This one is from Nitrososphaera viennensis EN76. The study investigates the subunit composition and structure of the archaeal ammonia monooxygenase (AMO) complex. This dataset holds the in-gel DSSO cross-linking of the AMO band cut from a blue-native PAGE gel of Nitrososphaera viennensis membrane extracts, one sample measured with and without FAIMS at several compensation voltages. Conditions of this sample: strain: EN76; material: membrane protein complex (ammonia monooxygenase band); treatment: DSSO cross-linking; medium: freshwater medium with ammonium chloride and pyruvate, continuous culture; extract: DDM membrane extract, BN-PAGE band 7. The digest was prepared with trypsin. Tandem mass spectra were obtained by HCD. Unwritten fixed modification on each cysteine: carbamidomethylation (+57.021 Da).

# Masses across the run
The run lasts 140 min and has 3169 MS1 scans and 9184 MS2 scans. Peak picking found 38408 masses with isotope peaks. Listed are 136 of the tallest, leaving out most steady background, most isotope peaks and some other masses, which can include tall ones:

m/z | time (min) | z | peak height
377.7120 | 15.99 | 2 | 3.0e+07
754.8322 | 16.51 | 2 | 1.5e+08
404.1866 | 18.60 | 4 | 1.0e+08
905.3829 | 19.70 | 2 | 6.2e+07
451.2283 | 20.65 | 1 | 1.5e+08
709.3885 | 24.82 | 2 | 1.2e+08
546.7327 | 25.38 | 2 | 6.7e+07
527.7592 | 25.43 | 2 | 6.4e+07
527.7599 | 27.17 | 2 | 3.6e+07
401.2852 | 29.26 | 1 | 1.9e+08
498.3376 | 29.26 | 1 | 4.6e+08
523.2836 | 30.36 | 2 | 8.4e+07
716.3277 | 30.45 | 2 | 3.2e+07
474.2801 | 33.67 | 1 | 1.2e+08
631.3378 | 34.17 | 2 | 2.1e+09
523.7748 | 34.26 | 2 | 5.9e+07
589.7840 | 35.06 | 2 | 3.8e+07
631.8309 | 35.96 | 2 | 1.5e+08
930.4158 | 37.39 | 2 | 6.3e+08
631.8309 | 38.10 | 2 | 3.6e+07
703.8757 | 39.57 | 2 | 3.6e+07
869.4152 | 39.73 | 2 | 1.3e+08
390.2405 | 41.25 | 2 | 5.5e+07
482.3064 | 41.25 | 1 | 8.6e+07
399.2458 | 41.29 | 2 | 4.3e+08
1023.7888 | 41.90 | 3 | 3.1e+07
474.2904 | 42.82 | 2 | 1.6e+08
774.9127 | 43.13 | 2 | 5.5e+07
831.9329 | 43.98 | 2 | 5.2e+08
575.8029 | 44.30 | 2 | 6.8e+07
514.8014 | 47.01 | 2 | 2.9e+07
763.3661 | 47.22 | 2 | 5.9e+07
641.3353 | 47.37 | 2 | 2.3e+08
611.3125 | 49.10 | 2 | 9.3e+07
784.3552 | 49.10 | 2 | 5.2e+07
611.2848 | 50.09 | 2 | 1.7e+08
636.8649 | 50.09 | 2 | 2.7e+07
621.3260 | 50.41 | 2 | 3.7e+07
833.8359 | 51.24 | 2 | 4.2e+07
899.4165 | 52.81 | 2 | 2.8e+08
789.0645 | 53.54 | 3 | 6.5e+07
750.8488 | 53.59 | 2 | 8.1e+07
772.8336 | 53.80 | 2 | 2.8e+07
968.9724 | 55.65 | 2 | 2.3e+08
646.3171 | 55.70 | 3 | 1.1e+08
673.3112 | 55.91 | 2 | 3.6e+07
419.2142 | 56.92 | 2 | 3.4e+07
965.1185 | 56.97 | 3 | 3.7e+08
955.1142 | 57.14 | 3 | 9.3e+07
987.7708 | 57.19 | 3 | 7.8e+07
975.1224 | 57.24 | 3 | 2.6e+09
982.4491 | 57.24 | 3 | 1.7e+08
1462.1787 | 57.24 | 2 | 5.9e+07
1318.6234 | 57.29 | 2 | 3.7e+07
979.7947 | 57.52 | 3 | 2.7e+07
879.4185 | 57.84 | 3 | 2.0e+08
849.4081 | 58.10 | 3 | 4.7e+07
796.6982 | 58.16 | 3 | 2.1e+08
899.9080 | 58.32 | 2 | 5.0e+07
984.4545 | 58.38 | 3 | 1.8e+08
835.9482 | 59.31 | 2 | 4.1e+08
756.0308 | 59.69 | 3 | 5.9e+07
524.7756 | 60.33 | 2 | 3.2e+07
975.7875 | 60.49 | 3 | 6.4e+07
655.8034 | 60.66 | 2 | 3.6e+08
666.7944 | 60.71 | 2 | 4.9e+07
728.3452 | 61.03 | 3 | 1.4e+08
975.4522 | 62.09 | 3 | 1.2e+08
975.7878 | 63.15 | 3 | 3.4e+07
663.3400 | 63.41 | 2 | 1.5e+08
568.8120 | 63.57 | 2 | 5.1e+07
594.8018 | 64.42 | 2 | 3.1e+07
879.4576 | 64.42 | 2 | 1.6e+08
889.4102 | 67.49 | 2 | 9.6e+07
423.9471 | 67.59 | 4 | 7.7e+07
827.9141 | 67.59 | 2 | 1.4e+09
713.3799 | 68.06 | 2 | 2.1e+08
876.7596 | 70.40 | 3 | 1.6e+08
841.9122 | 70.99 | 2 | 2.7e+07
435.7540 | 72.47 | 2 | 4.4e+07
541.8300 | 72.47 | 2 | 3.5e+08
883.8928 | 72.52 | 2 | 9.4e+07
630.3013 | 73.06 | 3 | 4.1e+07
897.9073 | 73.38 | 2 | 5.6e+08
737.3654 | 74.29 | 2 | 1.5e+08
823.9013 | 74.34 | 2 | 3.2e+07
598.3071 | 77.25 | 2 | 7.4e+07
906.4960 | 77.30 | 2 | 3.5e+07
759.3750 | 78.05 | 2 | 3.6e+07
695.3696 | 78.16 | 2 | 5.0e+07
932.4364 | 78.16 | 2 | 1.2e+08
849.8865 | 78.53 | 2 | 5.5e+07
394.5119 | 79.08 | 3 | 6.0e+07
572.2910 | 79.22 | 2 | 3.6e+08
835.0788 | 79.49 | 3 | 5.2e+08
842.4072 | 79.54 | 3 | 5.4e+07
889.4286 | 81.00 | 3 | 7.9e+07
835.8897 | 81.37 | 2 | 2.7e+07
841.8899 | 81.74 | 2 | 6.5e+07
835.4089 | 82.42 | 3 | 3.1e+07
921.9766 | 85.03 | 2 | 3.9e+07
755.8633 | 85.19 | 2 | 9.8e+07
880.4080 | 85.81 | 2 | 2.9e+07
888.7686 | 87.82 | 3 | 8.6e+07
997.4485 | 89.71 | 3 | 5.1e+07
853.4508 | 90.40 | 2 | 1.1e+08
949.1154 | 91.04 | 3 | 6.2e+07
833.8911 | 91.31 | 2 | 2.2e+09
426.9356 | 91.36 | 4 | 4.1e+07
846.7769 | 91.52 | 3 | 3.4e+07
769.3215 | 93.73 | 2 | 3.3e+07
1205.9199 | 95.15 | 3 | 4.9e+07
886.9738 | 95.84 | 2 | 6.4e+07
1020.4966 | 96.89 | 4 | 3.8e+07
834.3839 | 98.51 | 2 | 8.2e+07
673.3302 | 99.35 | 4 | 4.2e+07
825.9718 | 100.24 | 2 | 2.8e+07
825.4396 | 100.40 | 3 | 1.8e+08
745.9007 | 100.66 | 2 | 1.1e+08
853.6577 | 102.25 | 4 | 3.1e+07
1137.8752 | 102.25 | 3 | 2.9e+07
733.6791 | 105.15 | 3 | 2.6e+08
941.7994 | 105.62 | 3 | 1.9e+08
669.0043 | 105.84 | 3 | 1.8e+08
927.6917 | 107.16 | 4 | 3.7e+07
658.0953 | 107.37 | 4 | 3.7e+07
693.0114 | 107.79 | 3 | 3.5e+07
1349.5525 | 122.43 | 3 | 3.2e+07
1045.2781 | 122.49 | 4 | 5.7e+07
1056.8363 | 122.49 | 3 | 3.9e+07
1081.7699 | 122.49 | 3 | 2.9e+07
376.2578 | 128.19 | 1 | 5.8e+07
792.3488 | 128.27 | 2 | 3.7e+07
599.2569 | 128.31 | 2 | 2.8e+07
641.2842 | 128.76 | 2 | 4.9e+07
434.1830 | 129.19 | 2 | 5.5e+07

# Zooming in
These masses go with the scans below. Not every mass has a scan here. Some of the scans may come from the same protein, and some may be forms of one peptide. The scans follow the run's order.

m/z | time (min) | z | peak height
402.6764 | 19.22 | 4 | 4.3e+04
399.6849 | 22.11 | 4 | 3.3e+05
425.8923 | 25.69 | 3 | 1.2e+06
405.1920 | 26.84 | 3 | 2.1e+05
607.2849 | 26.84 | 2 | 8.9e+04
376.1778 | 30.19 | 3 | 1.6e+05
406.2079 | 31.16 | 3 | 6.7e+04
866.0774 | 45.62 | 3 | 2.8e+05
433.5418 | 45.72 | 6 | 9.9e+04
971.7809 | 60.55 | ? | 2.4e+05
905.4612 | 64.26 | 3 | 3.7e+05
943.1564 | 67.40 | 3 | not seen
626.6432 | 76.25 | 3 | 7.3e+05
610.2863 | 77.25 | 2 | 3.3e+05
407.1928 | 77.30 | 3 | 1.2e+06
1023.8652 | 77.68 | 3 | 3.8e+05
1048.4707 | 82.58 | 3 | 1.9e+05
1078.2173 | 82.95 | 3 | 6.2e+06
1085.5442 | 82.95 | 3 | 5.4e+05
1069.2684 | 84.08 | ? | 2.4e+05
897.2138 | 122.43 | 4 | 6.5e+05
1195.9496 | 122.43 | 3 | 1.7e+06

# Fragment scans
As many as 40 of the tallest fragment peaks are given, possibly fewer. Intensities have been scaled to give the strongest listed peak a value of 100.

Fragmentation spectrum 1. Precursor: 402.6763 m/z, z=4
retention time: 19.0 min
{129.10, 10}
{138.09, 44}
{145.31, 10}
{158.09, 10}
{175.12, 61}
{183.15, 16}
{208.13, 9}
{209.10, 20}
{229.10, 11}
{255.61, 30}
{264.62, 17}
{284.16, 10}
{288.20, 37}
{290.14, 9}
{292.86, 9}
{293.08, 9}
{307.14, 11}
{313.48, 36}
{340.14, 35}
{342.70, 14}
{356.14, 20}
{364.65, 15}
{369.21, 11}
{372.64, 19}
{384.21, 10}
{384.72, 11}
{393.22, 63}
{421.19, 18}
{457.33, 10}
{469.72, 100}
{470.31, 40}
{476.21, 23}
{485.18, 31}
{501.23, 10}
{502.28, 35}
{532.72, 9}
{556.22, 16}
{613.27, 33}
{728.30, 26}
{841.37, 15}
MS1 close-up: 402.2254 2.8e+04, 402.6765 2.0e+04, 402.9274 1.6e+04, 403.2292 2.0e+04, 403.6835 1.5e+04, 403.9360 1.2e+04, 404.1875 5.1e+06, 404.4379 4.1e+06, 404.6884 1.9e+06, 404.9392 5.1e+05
First choice: AHM(+15.99)EANPLDHGEDR
ID confidence: secure
Peak labels: 469.72 [y_8++] | 175.12 [y_1] | 313.48 [y_8+++] | 613.27 [y_5] | 485.18 [b_4] | 728.30 [y_6] | 476.21 [y_4] | 356.14 [b_3] | 209.10 [b_2] | 421.19 [y_7++] | 556.22 [b_5] | 364.65 [y_6++] | 841.37 [y_7] | 307.14 [y_5++] | 158.09 [y_1-NH3] | 290.14 [y_2]

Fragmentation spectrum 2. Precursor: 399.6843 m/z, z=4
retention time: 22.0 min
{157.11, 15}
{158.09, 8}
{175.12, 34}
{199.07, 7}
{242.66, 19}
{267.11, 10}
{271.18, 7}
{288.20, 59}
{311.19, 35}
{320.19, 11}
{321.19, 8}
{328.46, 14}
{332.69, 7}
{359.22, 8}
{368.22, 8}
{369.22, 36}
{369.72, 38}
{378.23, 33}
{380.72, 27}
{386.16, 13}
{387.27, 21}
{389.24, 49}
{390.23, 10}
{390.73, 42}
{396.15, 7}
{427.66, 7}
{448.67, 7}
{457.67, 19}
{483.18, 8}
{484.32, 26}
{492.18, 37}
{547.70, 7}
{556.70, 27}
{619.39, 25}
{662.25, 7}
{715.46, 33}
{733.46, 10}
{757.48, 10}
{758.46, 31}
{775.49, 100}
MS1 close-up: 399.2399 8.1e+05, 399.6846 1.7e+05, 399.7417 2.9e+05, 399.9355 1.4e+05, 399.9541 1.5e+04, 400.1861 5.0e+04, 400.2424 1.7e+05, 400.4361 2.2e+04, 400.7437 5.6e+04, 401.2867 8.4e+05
First choice: unknown

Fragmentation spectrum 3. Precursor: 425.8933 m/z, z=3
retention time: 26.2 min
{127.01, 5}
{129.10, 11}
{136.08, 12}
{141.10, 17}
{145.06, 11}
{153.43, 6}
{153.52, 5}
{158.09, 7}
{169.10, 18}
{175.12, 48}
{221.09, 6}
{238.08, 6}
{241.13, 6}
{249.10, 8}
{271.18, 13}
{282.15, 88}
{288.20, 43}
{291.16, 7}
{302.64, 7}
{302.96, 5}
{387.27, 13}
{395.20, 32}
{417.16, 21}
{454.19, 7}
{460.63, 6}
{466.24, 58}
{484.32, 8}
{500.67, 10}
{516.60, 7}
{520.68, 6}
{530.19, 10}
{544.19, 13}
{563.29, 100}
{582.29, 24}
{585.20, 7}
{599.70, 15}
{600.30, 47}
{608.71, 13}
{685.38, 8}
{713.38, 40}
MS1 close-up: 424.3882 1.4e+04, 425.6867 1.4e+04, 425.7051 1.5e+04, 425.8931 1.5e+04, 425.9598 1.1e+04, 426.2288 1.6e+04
First choice: KPAESSLPAGYR
ID confidence: probable
Peak labels: 563.29 [y_5] | 282.15 [y_5++] | 466.24 [y_4] | 175.12 [y_1] | 600.30 [b_6] | 713.38 [b_7] | 395.20 [y_3] | 582.29 [b_6-H2O] | 169.10 [int PA] | 141.10 [int PA-CO] | 136.08 [immonium Y] | 685.38 [a_7] | 158.09 [y_1-NH3] | 221.09 [int GY]

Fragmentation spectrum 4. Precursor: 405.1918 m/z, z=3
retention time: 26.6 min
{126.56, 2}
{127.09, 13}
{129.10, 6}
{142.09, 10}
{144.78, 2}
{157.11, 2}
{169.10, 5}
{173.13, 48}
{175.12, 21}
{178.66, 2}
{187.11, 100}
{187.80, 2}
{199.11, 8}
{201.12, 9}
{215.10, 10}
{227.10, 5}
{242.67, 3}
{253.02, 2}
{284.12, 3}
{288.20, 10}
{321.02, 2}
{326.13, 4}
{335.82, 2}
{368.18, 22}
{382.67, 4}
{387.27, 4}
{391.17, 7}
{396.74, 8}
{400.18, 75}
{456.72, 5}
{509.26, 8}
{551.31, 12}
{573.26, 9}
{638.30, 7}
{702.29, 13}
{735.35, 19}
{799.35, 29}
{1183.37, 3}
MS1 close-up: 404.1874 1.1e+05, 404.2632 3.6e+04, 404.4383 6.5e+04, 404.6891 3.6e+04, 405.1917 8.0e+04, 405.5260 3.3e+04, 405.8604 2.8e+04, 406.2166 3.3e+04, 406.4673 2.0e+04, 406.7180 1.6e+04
First choice: DVSLPENM(+15.99)HR
ID confidence: secure
Peak labels: 187.11 [a_2] | 400.18 [y_6++] | 173.13 [int SL-CO] | 799.35 [y_6] | 368.18 [y_6-CH4SO++] | 175.12 [y_1] | 735.35 [y_6-CH4SO] | 702.29 [y_5] | 215.10 [b_2] | 201.12 [int SL] | 573.26 [y_4] | 509.26 [y_4-CH4SO] | 199.11 [int PE-CO] | 391.17 [y_6-H2O++] | 638.30 [y_5-CH4SO] | 456.72 [y_7++] | 227.10 [int PE] | 284.12 [b_3-H2O] | 157.11 [y_1-H2O]

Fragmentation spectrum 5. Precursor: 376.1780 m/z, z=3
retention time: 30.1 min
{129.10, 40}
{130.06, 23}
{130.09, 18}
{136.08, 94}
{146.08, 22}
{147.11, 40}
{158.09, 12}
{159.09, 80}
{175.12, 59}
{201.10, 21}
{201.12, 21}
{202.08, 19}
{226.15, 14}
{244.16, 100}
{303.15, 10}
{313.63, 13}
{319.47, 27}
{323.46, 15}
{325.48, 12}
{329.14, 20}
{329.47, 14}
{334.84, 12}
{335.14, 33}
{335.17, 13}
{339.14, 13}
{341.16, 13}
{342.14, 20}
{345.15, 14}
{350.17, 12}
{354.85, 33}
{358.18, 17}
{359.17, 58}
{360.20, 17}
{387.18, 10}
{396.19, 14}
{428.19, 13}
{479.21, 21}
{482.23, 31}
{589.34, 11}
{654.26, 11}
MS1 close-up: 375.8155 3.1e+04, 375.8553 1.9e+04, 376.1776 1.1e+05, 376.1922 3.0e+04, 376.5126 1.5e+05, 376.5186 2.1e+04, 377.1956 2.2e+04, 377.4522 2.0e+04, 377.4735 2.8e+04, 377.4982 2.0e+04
First choice: YK(+72.02)DM(+15.99)AWPK
ID confidence: outside chance
Peak labels: 244.16 [y_2] | 136.08 [immonium Y] | 159.09 [immonium W] | 147.11 [y_1] | 129.10 [y_1-H2O] | 354.85 [parent-CH4SO+++] | 482.23 [y_7++] | 479.21 [b_3] | 130.09 [y_1-NH3] | 226.15 [y_2-H2O] | 313.63 [b_4++]

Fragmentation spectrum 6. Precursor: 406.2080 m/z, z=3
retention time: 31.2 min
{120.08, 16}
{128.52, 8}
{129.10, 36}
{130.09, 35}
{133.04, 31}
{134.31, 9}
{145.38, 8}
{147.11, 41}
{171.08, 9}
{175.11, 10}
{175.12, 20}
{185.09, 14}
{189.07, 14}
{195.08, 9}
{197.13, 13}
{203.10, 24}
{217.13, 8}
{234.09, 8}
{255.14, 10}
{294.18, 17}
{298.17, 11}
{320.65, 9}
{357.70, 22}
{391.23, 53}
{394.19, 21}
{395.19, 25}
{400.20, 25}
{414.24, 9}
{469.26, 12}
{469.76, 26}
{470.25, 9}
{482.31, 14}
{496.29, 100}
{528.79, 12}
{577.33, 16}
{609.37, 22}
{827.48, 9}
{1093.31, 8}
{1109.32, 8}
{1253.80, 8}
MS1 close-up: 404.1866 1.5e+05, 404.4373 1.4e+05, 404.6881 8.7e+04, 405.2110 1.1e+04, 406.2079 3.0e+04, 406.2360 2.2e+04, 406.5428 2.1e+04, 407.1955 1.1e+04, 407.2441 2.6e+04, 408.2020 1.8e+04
First choice: CTQLHSVPFK
ID confidence: secure
Peak labels: 391.23 [y_3] | 147.11 [y_1] | 129.10 [y_1-H2O] | 130.09 [y_1-NH3] | 133.04 [a_1] | 469.76 [y_8-NH3++] | 400.20 [parent-H2O+++] | 357.70 [y_6++] | 294.18 [y_2] | 577.33 [y_5] | 120.08 [immonium F] | 197.13 [int VP] | 469.26 [y_8-H2O++] | 528.79 [y_9++] | 320.65 [b_5++] | 414.24 [y_7++] | 827.48 [y_7] | 234.09 [a_2]

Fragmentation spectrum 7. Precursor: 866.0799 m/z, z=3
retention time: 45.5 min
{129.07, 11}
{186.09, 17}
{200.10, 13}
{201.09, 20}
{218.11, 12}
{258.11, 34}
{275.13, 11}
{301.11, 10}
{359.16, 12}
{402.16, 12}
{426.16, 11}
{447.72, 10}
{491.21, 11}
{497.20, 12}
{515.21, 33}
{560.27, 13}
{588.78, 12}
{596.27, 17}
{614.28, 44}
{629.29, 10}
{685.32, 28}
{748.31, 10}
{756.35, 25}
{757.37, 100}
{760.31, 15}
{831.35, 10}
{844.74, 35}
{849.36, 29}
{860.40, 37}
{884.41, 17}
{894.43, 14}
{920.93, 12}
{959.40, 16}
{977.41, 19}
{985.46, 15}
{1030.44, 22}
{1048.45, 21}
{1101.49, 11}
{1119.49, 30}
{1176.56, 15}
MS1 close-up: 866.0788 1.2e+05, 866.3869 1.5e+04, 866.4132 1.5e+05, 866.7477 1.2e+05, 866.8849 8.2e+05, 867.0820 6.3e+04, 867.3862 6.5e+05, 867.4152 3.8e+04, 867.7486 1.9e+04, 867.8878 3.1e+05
First choice: ETEEDRLM(+15.99)TLSVGPQHPGSGHFR
ID confidence: uncertain
Peak labels: 757.37 [y_7] | 860.40 [parent-NH3+++] | 844.74 [parent-CH4SO+++] | 760.31 [b_6] | 1176.56 [y_11] | 894.43 [y_8] | 560.27 [y_10++] | 588.78 [y_11++] | 447.72 [y_8++]

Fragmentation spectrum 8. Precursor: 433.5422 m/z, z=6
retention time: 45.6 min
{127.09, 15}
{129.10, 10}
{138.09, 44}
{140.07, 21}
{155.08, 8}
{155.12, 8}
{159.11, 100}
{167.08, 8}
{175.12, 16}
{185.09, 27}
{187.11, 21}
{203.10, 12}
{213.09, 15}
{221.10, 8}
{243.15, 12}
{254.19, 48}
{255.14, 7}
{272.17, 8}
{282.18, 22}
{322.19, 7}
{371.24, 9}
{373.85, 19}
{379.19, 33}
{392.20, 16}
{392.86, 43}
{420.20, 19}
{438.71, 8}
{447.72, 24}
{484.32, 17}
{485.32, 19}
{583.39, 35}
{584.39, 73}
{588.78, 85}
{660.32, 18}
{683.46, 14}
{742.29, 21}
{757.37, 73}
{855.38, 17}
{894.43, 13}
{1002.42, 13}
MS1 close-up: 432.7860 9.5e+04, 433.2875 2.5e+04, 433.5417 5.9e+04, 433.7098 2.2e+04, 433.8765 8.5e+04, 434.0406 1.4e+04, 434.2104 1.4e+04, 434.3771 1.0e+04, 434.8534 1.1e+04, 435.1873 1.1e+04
First choice: ETEEDRLM(+15.99)TLSVGPQHPGSGHFR
ID confidence: probable
Peak labels: 159.11 [int SV-CO] | 588.78 [y_11++] | 757.37 [y_7] | 392.86 [y_11+++] | 379.19 [y_7++] | 447.72 [y_8++] | 187.11 [int SV] | 742.29 [b_6-H2O] | 420.20 [int GPQH] | 373.85 [y_10+++] | 660.32 [y_6] | 855.38 [b_7-H2O] | 175.12 [y_1] | 127.09 [int GP-CO] | 213.09 [b_2-H2O] | 894.43 [y_8] | 1002.42 [b_8-H2O] | 203.10 [a_2] | 438.71 [y_8-H2O++] | 155.08 [int GP] | 322.19 [y_2]

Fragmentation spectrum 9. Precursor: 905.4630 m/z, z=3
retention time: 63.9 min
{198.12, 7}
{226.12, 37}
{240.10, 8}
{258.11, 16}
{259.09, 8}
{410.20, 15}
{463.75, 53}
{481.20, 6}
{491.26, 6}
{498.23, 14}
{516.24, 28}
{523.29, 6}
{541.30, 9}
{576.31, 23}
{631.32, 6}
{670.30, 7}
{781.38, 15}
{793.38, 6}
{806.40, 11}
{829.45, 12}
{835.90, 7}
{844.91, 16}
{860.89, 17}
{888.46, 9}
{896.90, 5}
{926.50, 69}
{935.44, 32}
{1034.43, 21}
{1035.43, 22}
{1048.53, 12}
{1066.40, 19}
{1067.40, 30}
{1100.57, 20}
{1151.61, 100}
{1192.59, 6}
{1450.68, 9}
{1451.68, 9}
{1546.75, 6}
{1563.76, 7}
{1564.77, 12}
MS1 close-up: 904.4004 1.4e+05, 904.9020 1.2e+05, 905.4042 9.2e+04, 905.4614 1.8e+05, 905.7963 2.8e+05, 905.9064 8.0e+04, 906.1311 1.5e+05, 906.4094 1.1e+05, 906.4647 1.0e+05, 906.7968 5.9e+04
First choice: ATGTGQPPAPQSVEEIPQPPLQQSTR
ID confidence: probable
Peak labels: 1151.61 [y_10] | 926.50 [y_8] | 463.75 [y_8++] | 226.12 [int QP] | 516.24 [b_6] | 576.31 [y_10++] | 781.38 [b_9] | 498.23 [b_6-H2O] | 1564.77 [b_16 13C] | 829.45 [y_7] | 1451.68 [b_15 13C] | 1450.68 [b_15] | 259.09 [int EE] | 1563.76 [b_16] | 198.12 [int QP-CO] | 670.30 [int PQSVEE] | 491.26 [y_4] | 1192.59 [b_13]

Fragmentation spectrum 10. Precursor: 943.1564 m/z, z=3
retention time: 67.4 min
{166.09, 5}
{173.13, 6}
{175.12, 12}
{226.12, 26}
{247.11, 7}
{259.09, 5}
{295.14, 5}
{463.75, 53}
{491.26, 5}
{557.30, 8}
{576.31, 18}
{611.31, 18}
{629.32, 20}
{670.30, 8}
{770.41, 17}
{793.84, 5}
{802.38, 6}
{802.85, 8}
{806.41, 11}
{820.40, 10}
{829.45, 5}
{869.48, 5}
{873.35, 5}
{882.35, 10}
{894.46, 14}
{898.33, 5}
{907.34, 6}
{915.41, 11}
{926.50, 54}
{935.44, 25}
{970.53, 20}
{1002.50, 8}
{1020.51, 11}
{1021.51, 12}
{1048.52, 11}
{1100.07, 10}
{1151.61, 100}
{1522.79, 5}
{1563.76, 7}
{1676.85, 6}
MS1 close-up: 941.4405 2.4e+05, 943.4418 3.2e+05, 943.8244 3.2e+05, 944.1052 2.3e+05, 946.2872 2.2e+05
Compared with scan 9, the neutral mass is about 113.08 Da heavier. Recurring here: scan 9's y_4, y_7, y_8, y_8++, y_10 and y_10++. Shifted by that mass: scan 9's b_6 to 629.32 (b_7 here), b_9 to 894.46 (b_10 here), b_15 to 1563.76 (b_16 here), b_16 to 1676.85 (b_17 here).
First choice: LATGTGQPPAPQSVEEIPQPPLQQSTR
ID confidence: probable
Peak labels: 1151.61 [y_10] | 926.50 [y_8] | 463.75 [y_8++] | 226.12 [int QP] | 629.32 [b_7] | 611.31 [b_7-H2O] | 576.31 [y_10++] | 894.46 [b_10] | 175.12 [y_1] | 806.41 [b_9-NH3] | 1100.07 [y_20++] | 670.30 [int PQSVEE] | 1563.76 [b_16] | 1676.85 [b_17] | 259.09 [int EE] | 829.45 [y_7] | 491.26 [y_4] | 1522.79 [y_13]

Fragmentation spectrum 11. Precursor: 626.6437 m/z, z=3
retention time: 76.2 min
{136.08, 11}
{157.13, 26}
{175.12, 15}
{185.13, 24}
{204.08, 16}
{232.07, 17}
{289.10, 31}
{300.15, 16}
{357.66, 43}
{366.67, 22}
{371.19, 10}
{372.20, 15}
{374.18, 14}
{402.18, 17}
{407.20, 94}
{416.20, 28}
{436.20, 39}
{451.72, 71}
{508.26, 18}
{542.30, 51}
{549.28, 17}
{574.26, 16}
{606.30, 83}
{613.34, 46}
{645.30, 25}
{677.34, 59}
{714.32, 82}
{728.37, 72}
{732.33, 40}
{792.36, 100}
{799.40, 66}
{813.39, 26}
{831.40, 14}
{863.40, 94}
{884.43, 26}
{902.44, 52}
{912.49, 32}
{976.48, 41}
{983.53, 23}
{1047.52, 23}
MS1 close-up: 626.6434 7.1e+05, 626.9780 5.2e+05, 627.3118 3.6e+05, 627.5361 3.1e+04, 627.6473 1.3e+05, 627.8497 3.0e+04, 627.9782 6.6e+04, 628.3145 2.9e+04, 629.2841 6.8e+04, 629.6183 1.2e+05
First choice: CAGITAASVALADAGINM(+15.99)R
ID confidence: secure
Peak labels: 792.36 [y_7] | 863.40 [y_8] | 606.30 [y_5] | 714.32 [b_8-H2O] | 728.37 [y_7-CH4SO] | 799.40 [y_8-CH4SO] | 677.34 [y_6] | 902.44 [b_10] | 542.30 [y_5-CH4SO] | 613.34 [y_6-CH4SO] | 976.48 [y_9] | 732.33 [b_8] | 436.20 [y_3] | 912.49 [y_9-CH4SO] | 289.10 [b_3] | 884.43 [b_10-H2O] | 157.13 [int AL-CO] | 813.39 [b_9-H2O] | 645.30 [b_7] | 185.13 [int AL] | 1047.52 [y_10] | 983.53 [y_10-CH4SO] | 232.07 [b_2] | 402.18 [b_4] | 549.28 [y_4] | 300.15 [int LAD] | 574.26 [b_6] | 204.08 [a_2] | 372.20 [y_3-CH4SO] | 175.12 [y_1] | 374.18 [a_4] | 831.40 [b_9] | 371.19 [int ALAD]

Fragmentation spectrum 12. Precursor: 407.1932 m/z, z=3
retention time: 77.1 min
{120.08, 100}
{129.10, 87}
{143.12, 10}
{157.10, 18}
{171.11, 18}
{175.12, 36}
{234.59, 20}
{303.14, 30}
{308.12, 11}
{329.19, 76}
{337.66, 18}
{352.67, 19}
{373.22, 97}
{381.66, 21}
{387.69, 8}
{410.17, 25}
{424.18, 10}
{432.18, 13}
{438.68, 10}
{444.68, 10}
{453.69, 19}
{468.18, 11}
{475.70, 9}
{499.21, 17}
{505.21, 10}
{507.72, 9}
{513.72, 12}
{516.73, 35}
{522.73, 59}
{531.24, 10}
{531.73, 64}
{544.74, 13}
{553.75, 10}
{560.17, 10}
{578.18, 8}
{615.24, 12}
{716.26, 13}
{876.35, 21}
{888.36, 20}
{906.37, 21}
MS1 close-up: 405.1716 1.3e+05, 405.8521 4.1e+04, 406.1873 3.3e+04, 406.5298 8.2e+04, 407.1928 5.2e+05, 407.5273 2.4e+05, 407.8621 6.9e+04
First choice: LGVSGFFDPTR with an aluminium ion in place of three protons (+23.958 Da) (unlocalised)
ID confidence: probable
Peak labels: 120.08 [immonium F] | 373.22 [y_3] | 175.12 [y_1] | 516.73 [y_9-NH3++] | 171.11 [b_2] | 544.74 [y_10-H2O++] | 432.18 [y_7++] | 553.75 [y_10++] | 143.12 [a_2] | 475.70 [y_8++]

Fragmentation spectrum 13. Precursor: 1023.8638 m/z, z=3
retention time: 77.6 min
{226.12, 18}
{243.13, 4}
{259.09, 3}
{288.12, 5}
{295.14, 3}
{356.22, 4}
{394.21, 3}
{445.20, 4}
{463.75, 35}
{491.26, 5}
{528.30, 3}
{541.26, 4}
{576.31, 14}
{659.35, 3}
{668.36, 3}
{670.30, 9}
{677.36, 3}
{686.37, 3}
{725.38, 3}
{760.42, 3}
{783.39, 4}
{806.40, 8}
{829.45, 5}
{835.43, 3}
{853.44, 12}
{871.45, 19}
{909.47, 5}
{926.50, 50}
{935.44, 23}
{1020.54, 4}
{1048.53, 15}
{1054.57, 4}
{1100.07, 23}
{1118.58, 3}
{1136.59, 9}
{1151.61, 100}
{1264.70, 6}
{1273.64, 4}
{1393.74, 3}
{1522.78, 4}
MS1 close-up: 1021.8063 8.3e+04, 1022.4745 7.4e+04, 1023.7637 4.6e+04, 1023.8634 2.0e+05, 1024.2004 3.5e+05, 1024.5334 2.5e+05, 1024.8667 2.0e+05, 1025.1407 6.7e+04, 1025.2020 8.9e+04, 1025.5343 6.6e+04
Against scan 10, the neutral mass is about 242.12 Da heavier. Recurring here: that scan's y_4, y_7, y_8, y_8++, y_10, y_10++, y_13 and y_20++. Moved by the same mass: scan 10's b_7 to 871.45 (b_9 here), b_10 to 1136.59 (b_12 here).
First choice: ELLATGTGQPPAPQSVEEIPQPPLQQSTR
ID confidence: secure
Peak labels: 1151.61 [y_10] | 926.50 [y_8] | 463.75 [y_8++] | 1100.07 [y_20++] | 871.45 [b_9] | 226.12 [int QP] | 1048.53 [b_11-NH3] | 576.31 [y_10++] | 853.44 [b_9-H2O] | 670.30 [int PQSVEE] | 1136.59 [b_12] | 1264.70 [y_11] | 491.26 [y_4] | 829.45 [y_7] | 909.47 [y_8-NH3] | 1054.57 [y_9] | 1522.78 [y_13] | 243.13 [b_2] | 541.26 [int PQSVE] | 356.22 [b_3] | 445.20 [int QQST] | 1118.58 [b_12-H2O] | 725.38 [b_8-H2O] | 668.36 [b_7-H2O] | 528.30 [b_5] | 1393.74 [y_12] | 259.09 [int EE] | 686.37 [b_7] | 394.21 [int QPPA]

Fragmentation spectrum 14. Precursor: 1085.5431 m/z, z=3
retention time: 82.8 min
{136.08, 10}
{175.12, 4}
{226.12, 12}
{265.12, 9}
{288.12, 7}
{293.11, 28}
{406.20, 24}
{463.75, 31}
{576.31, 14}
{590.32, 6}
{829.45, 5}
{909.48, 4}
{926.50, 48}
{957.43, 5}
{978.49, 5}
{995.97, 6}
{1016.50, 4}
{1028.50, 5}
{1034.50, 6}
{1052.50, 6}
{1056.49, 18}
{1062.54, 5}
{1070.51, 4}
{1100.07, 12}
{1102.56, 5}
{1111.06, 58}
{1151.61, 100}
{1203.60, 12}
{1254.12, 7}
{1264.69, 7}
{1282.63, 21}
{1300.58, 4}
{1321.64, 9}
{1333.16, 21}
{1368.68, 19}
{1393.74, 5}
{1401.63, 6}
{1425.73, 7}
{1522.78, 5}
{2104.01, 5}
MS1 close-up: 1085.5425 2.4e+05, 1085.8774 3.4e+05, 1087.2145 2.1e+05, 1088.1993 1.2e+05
Against scan 13, this peptide measures about 185.04 Da heavier. Shared peaks include that scan's y_7, y_8, y_8++, y_10, y_10++, y_11 and y_12.
First choice: YELLATGTGQPPAPQSVEEIPQPPLQQSTR with a sodium ion in place of a proton (+21.982 Da); the site is not settled
ID confidence: probable
Peak labels: 1151.61 [y_10] | 1111.06 [y_20++] | 926.50 [y_8] | 463.75 [y_8++] | 293.11 [b_2] | 406.20 [b_3] | 1333.16 [y_25++] | 1282.63 [y_24++] | 1368.68 [y_26++] | 576.31 [y_10++] | 226.12 [int QP] | 1203.60 [y_22++] | 136.08 [immonium Y] | 265.12 [a_2] | 1264.69 [y_11] | 1254.12 [y_23++] | 1034.50 [b_10] | 590.32 [b_5] | 2104.01 [b_20] | 978.49 [y_17++] | 829.45 [y_7] | 1393.74 [y_12] | 1062.54 [y_19++] | 1016.50 [b_10-H2O] | 909.48 [y_8-NH3] | 175.12 [y_1]

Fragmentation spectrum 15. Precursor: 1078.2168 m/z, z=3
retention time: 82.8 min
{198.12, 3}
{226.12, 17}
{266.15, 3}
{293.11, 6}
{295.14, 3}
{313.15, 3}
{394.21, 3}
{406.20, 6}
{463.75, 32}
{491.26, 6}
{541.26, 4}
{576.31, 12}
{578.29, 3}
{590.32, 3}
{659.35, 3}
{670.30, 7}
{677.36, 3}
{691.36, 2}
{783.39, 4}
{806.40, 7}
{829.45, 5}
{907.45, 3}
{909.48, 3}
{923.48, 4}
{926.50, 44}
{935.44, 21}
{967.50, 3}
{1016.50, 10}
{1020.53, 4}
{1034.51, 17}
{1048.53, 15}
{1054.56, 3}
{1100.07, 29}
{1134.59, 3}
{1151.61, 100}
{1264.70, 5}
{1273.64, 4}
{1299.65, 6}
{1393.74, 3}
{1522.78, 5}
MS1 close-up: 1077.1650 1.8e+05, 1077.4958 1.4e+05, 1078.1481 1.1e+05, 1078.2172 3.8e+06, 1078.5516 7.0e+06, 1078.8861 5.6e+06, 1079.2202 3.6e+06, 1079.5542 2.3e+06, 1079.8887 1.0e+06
Against scan 14, this peptide measures about 21.98 Da lighter. Recurring here: that scan's b_10, y_7, y_8, y_8++, y_10, y_10++, y_11 and y_12. Shifted by that mass, divided by the ion's charge: that scan's y_17++ to 967.50, y_20++ to 1100.07.
First choice: YELLATGTGQPPAPQSVEEIPQPPLQQSTR
ID confidence: probable
Peak labels: 1151.61 [y_10] | 926.50 [y_8] | 463.75 [y_8++] | 1100.07 [y_20++] | 226.12 [int QP] | 1034.51 [b_10] | 576.31 [y_10++] | 1016.50 [b_10-H2O] | 670.30 [int PQSVEE] | 1299.65 [b_13] | 406.20 [b_3] | 293.11 [b_2] | 491.26 [y_4] | 1522.78 [y_13] | 829.45 [y_7] | 1264.70 [y_11] | 541.26 [int PQSVE] | 198.12 [int QP-CO] | 909.48 [y_8-NH3] | 266.15 [int PPA] | 394.21 [int QPPA] | 1054.56 [y_9] | 1393.74 [y_12] | 590.32 [b_5] | 295.14 [int PQS-H2O] | 313.15 [int PQS] | 578.29 [int PPAPQS] | 1134.59 [y_10-NH3] | 967.50 [y_17++] | 691.36 [b_6]

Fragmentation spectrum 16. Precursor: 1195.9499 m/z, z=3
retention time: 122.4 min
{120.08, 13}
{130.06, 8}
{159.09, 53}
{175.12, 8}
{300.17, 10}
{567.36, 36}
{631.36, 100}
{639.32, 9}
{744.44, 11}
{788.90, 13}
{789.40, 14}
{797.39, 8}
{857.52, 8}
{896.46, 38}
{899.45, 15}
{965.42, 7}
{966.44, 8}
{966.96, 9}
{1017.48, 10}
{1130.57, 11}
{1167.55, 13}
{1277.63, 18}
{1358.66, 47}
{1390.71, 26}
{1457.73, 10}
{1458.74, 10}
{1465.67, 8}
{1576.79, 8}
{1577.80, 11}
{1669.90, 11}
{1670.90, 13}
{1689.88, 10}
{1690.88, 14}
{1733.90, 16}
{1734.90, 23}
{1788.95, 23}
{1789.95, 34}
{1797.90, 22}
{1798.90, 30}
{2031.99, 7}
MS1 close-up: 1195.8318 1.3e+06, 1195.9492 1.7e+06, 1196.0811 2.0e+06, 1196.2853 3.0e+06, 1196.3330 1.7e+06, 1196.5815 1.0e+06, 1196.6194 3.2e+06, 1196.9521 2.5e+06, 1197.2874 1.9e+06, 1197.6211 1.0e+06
First choice: IFTVHGTNM(+15.99)LFLWLVPFASGM(+31.99)GNYLIPIMVR
ID confidence: outside chance
Also possible: IFTVHGTNM(+15.99)LFLWLVPFASGMGNYLIPIM(+31.99)VR [outside chance]
Same sequence; the site is what is uncertain.
Peak labels, taking the likeliest candidate: 159.09 [immonium W] | 1789.95 [b_15 13C] | 1798.90 [y_16 13C] | 1390.71 [b_12] | 1788.95 [b_15] | 1797.90 [y_16] | 1277.63 [b_11] | 899.45 [y_16++] | 789.40 [b_13++ 13C] | 1690.88 [b_14 13C] | 120.08 [immonium F] | 788.90 [b_13++] | 1130.57 [b_10] | 1577.80 [b_13 13C] | 1689.88 [b_14] | 1017.48 [b_9] | 1457.73 [y_25-NH3++] | 639.32 [b_11++] | 1576.79 [b_13] | 175.12 [y_1]

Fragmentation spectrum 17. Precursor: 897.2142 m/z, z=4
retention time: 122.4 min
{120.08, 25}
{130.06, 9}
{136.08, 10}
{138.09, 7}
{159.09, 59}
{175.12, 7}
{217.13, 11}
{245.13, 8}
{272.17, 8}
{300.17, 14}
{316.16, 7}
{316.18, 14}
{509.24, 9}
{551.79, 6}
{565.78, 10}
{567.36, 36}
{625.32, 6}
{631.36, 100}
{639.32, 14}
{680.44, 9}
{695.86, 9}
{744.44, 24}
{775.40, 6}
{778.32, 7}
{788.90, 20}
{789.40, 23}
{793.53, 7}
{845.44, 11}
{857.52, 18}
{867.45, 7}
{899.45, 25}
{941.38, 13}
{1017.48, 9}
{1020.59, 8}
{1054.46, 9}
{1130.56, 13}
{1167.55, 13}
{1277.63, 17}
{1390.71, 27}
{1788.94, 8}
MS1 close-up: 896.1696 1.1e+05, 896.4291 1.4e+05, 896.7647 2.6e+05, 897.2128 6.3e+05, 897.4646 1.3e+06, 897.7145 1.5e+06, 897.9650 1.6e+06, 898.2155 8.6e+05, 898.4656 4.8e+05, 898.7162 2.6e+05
First choice: IFTVHGTNM(+15.99)LFLWLVPFASGM(+31.99)GNYLIPIMVR
ID confidence: outside chance
Also possible: IFTVHGTNM(+15.99)LFLWLVPFASGMGNYLIPIM(+31.99)VR [outside chance]
Same sequence; the site is what is uncertain.
Peak labels, taking the likeliest candidate: 159.09 [immonium W] | 1390.71 [b_12] | 120.08 [immonium F] | 899.45 [y_16++] | 789.40 [b_13++ 13C] | 788.90 [b_13++] | 1277.63 [b_11] | 639.32 [b_11++] | 300.17 [int LW] | 1130.56 [b_10] | 217.13 [int PF-CO] | 845.44 [b_14++] | 565.78 [b_10++] | 136.08 [immonium Y] | 695.86 [b_12++] | 509.24 [b_9++] | 1017.48 [b_9] | 245.13 [int PF] | 272.17 [int LW-CO] | 1788.94 [b_15] | 316.16 [int PFA] | 175.12 [y_1]

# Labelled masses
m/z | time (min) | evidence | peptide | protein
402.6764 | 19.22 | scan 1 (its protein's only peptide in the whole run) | AHM(+15.99)EANPLDHGEDR | sufD (rests on one peptide)
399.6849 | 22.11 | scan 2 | unassigned | -
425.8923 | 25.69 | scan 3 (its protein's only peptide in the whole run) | KPAESSLPAGYR | Uncharacterized protein (A0A060HJI1) (rests on one peptide)
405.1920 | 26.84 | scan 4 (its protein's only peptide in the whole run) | DVSLPENM(+15.99)HR | Stomatin-like protein, putative protease (A0A060HP38) (rests on one peptide)
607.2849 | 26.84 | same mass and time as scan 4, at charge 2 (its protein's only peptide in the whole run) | DVSLPENM(+15.99)HR | Stomatin-like protein, putative protease (A0A060HP38) (rests on one peptide)
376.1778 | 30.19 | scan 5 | YK(+72.02)DM(+15.99)AWPK (only a guess) | coxA1, if the peptide is right
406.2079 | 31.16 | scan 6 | CTQLHSVPFK | rps5p
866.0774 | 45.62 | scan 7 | ETEEDRLM(+15.99)TLSVGPQHPGSGHFR (uncertain) | nuoD, if the peptide is right
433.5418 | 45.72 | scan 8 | ETEEDRLM(+15.99)TLSVGPQHPGSGHFR | nuoD
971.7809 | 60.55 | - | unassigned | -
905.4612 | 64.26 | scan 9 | ATGTGQPPAPQSVEEIPQPPLQQSTR | Uncharacterized protein (A0A060HPE4)
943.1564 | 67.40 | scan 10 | LATGTGQPPAPQSVEEIPQPPLQQSTR | Uncharacterized protein (A0A060HPE4)
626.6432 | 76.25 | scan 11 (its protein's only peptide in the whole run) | CAGITAASVALADAGINM(+15.99)R | ecx1 (rests on one peptide)
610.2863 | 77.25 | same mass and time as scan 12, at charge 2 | LGVSGFFDPTR, carrying an aluminium ion in place of three protons (+23.958 Da) at an undetermined site | coxA1
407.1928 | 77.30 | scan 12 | LGVSGFFDPTR plus an aluminium ion in place of three protons (+23.958 Da), site not determined | coxA1
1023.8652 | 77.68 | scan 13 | ELLATGTGQPPAPQSVEEIPQPPLQQSTR | Uncharacterized protein (A0A060HPE4)
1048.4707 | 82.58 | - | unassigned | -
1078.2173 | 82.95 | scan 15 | YELLATGTGQPPAPQSVEEIPQPPLQQSTR | Uncharacterized protein (A0A060HPE4)
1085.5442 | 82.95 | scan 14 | YELLATGTGQPPAPQSVEEIPQPPLQQSTR + a sodium ion in place of a proton (+21.982 Da) (site open) | Uncharacterized protein (A0A060HPE4)
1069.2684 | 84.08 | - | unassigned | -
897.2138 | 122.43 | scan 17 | IFTVHGTNM(+15.99)LFLWLVPFASGM(+31.99)GNYLIPIMVR (only a guess) | coxA1, if the peptide is right
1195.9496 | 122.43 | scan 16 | IFTVHGTNM(+15.99)LFLWLVPFASGM(+31.99)GNYLIPIMVR (only a guess) | coxA1, if the peptide is right

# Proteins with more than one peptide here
- Scans 9, 10, 13, 14 and 15: 4 peptides of Uncharacterized protein (NVIE_027290, A0A060HPE4). These scans cover residues 308-337 of its 482 residues.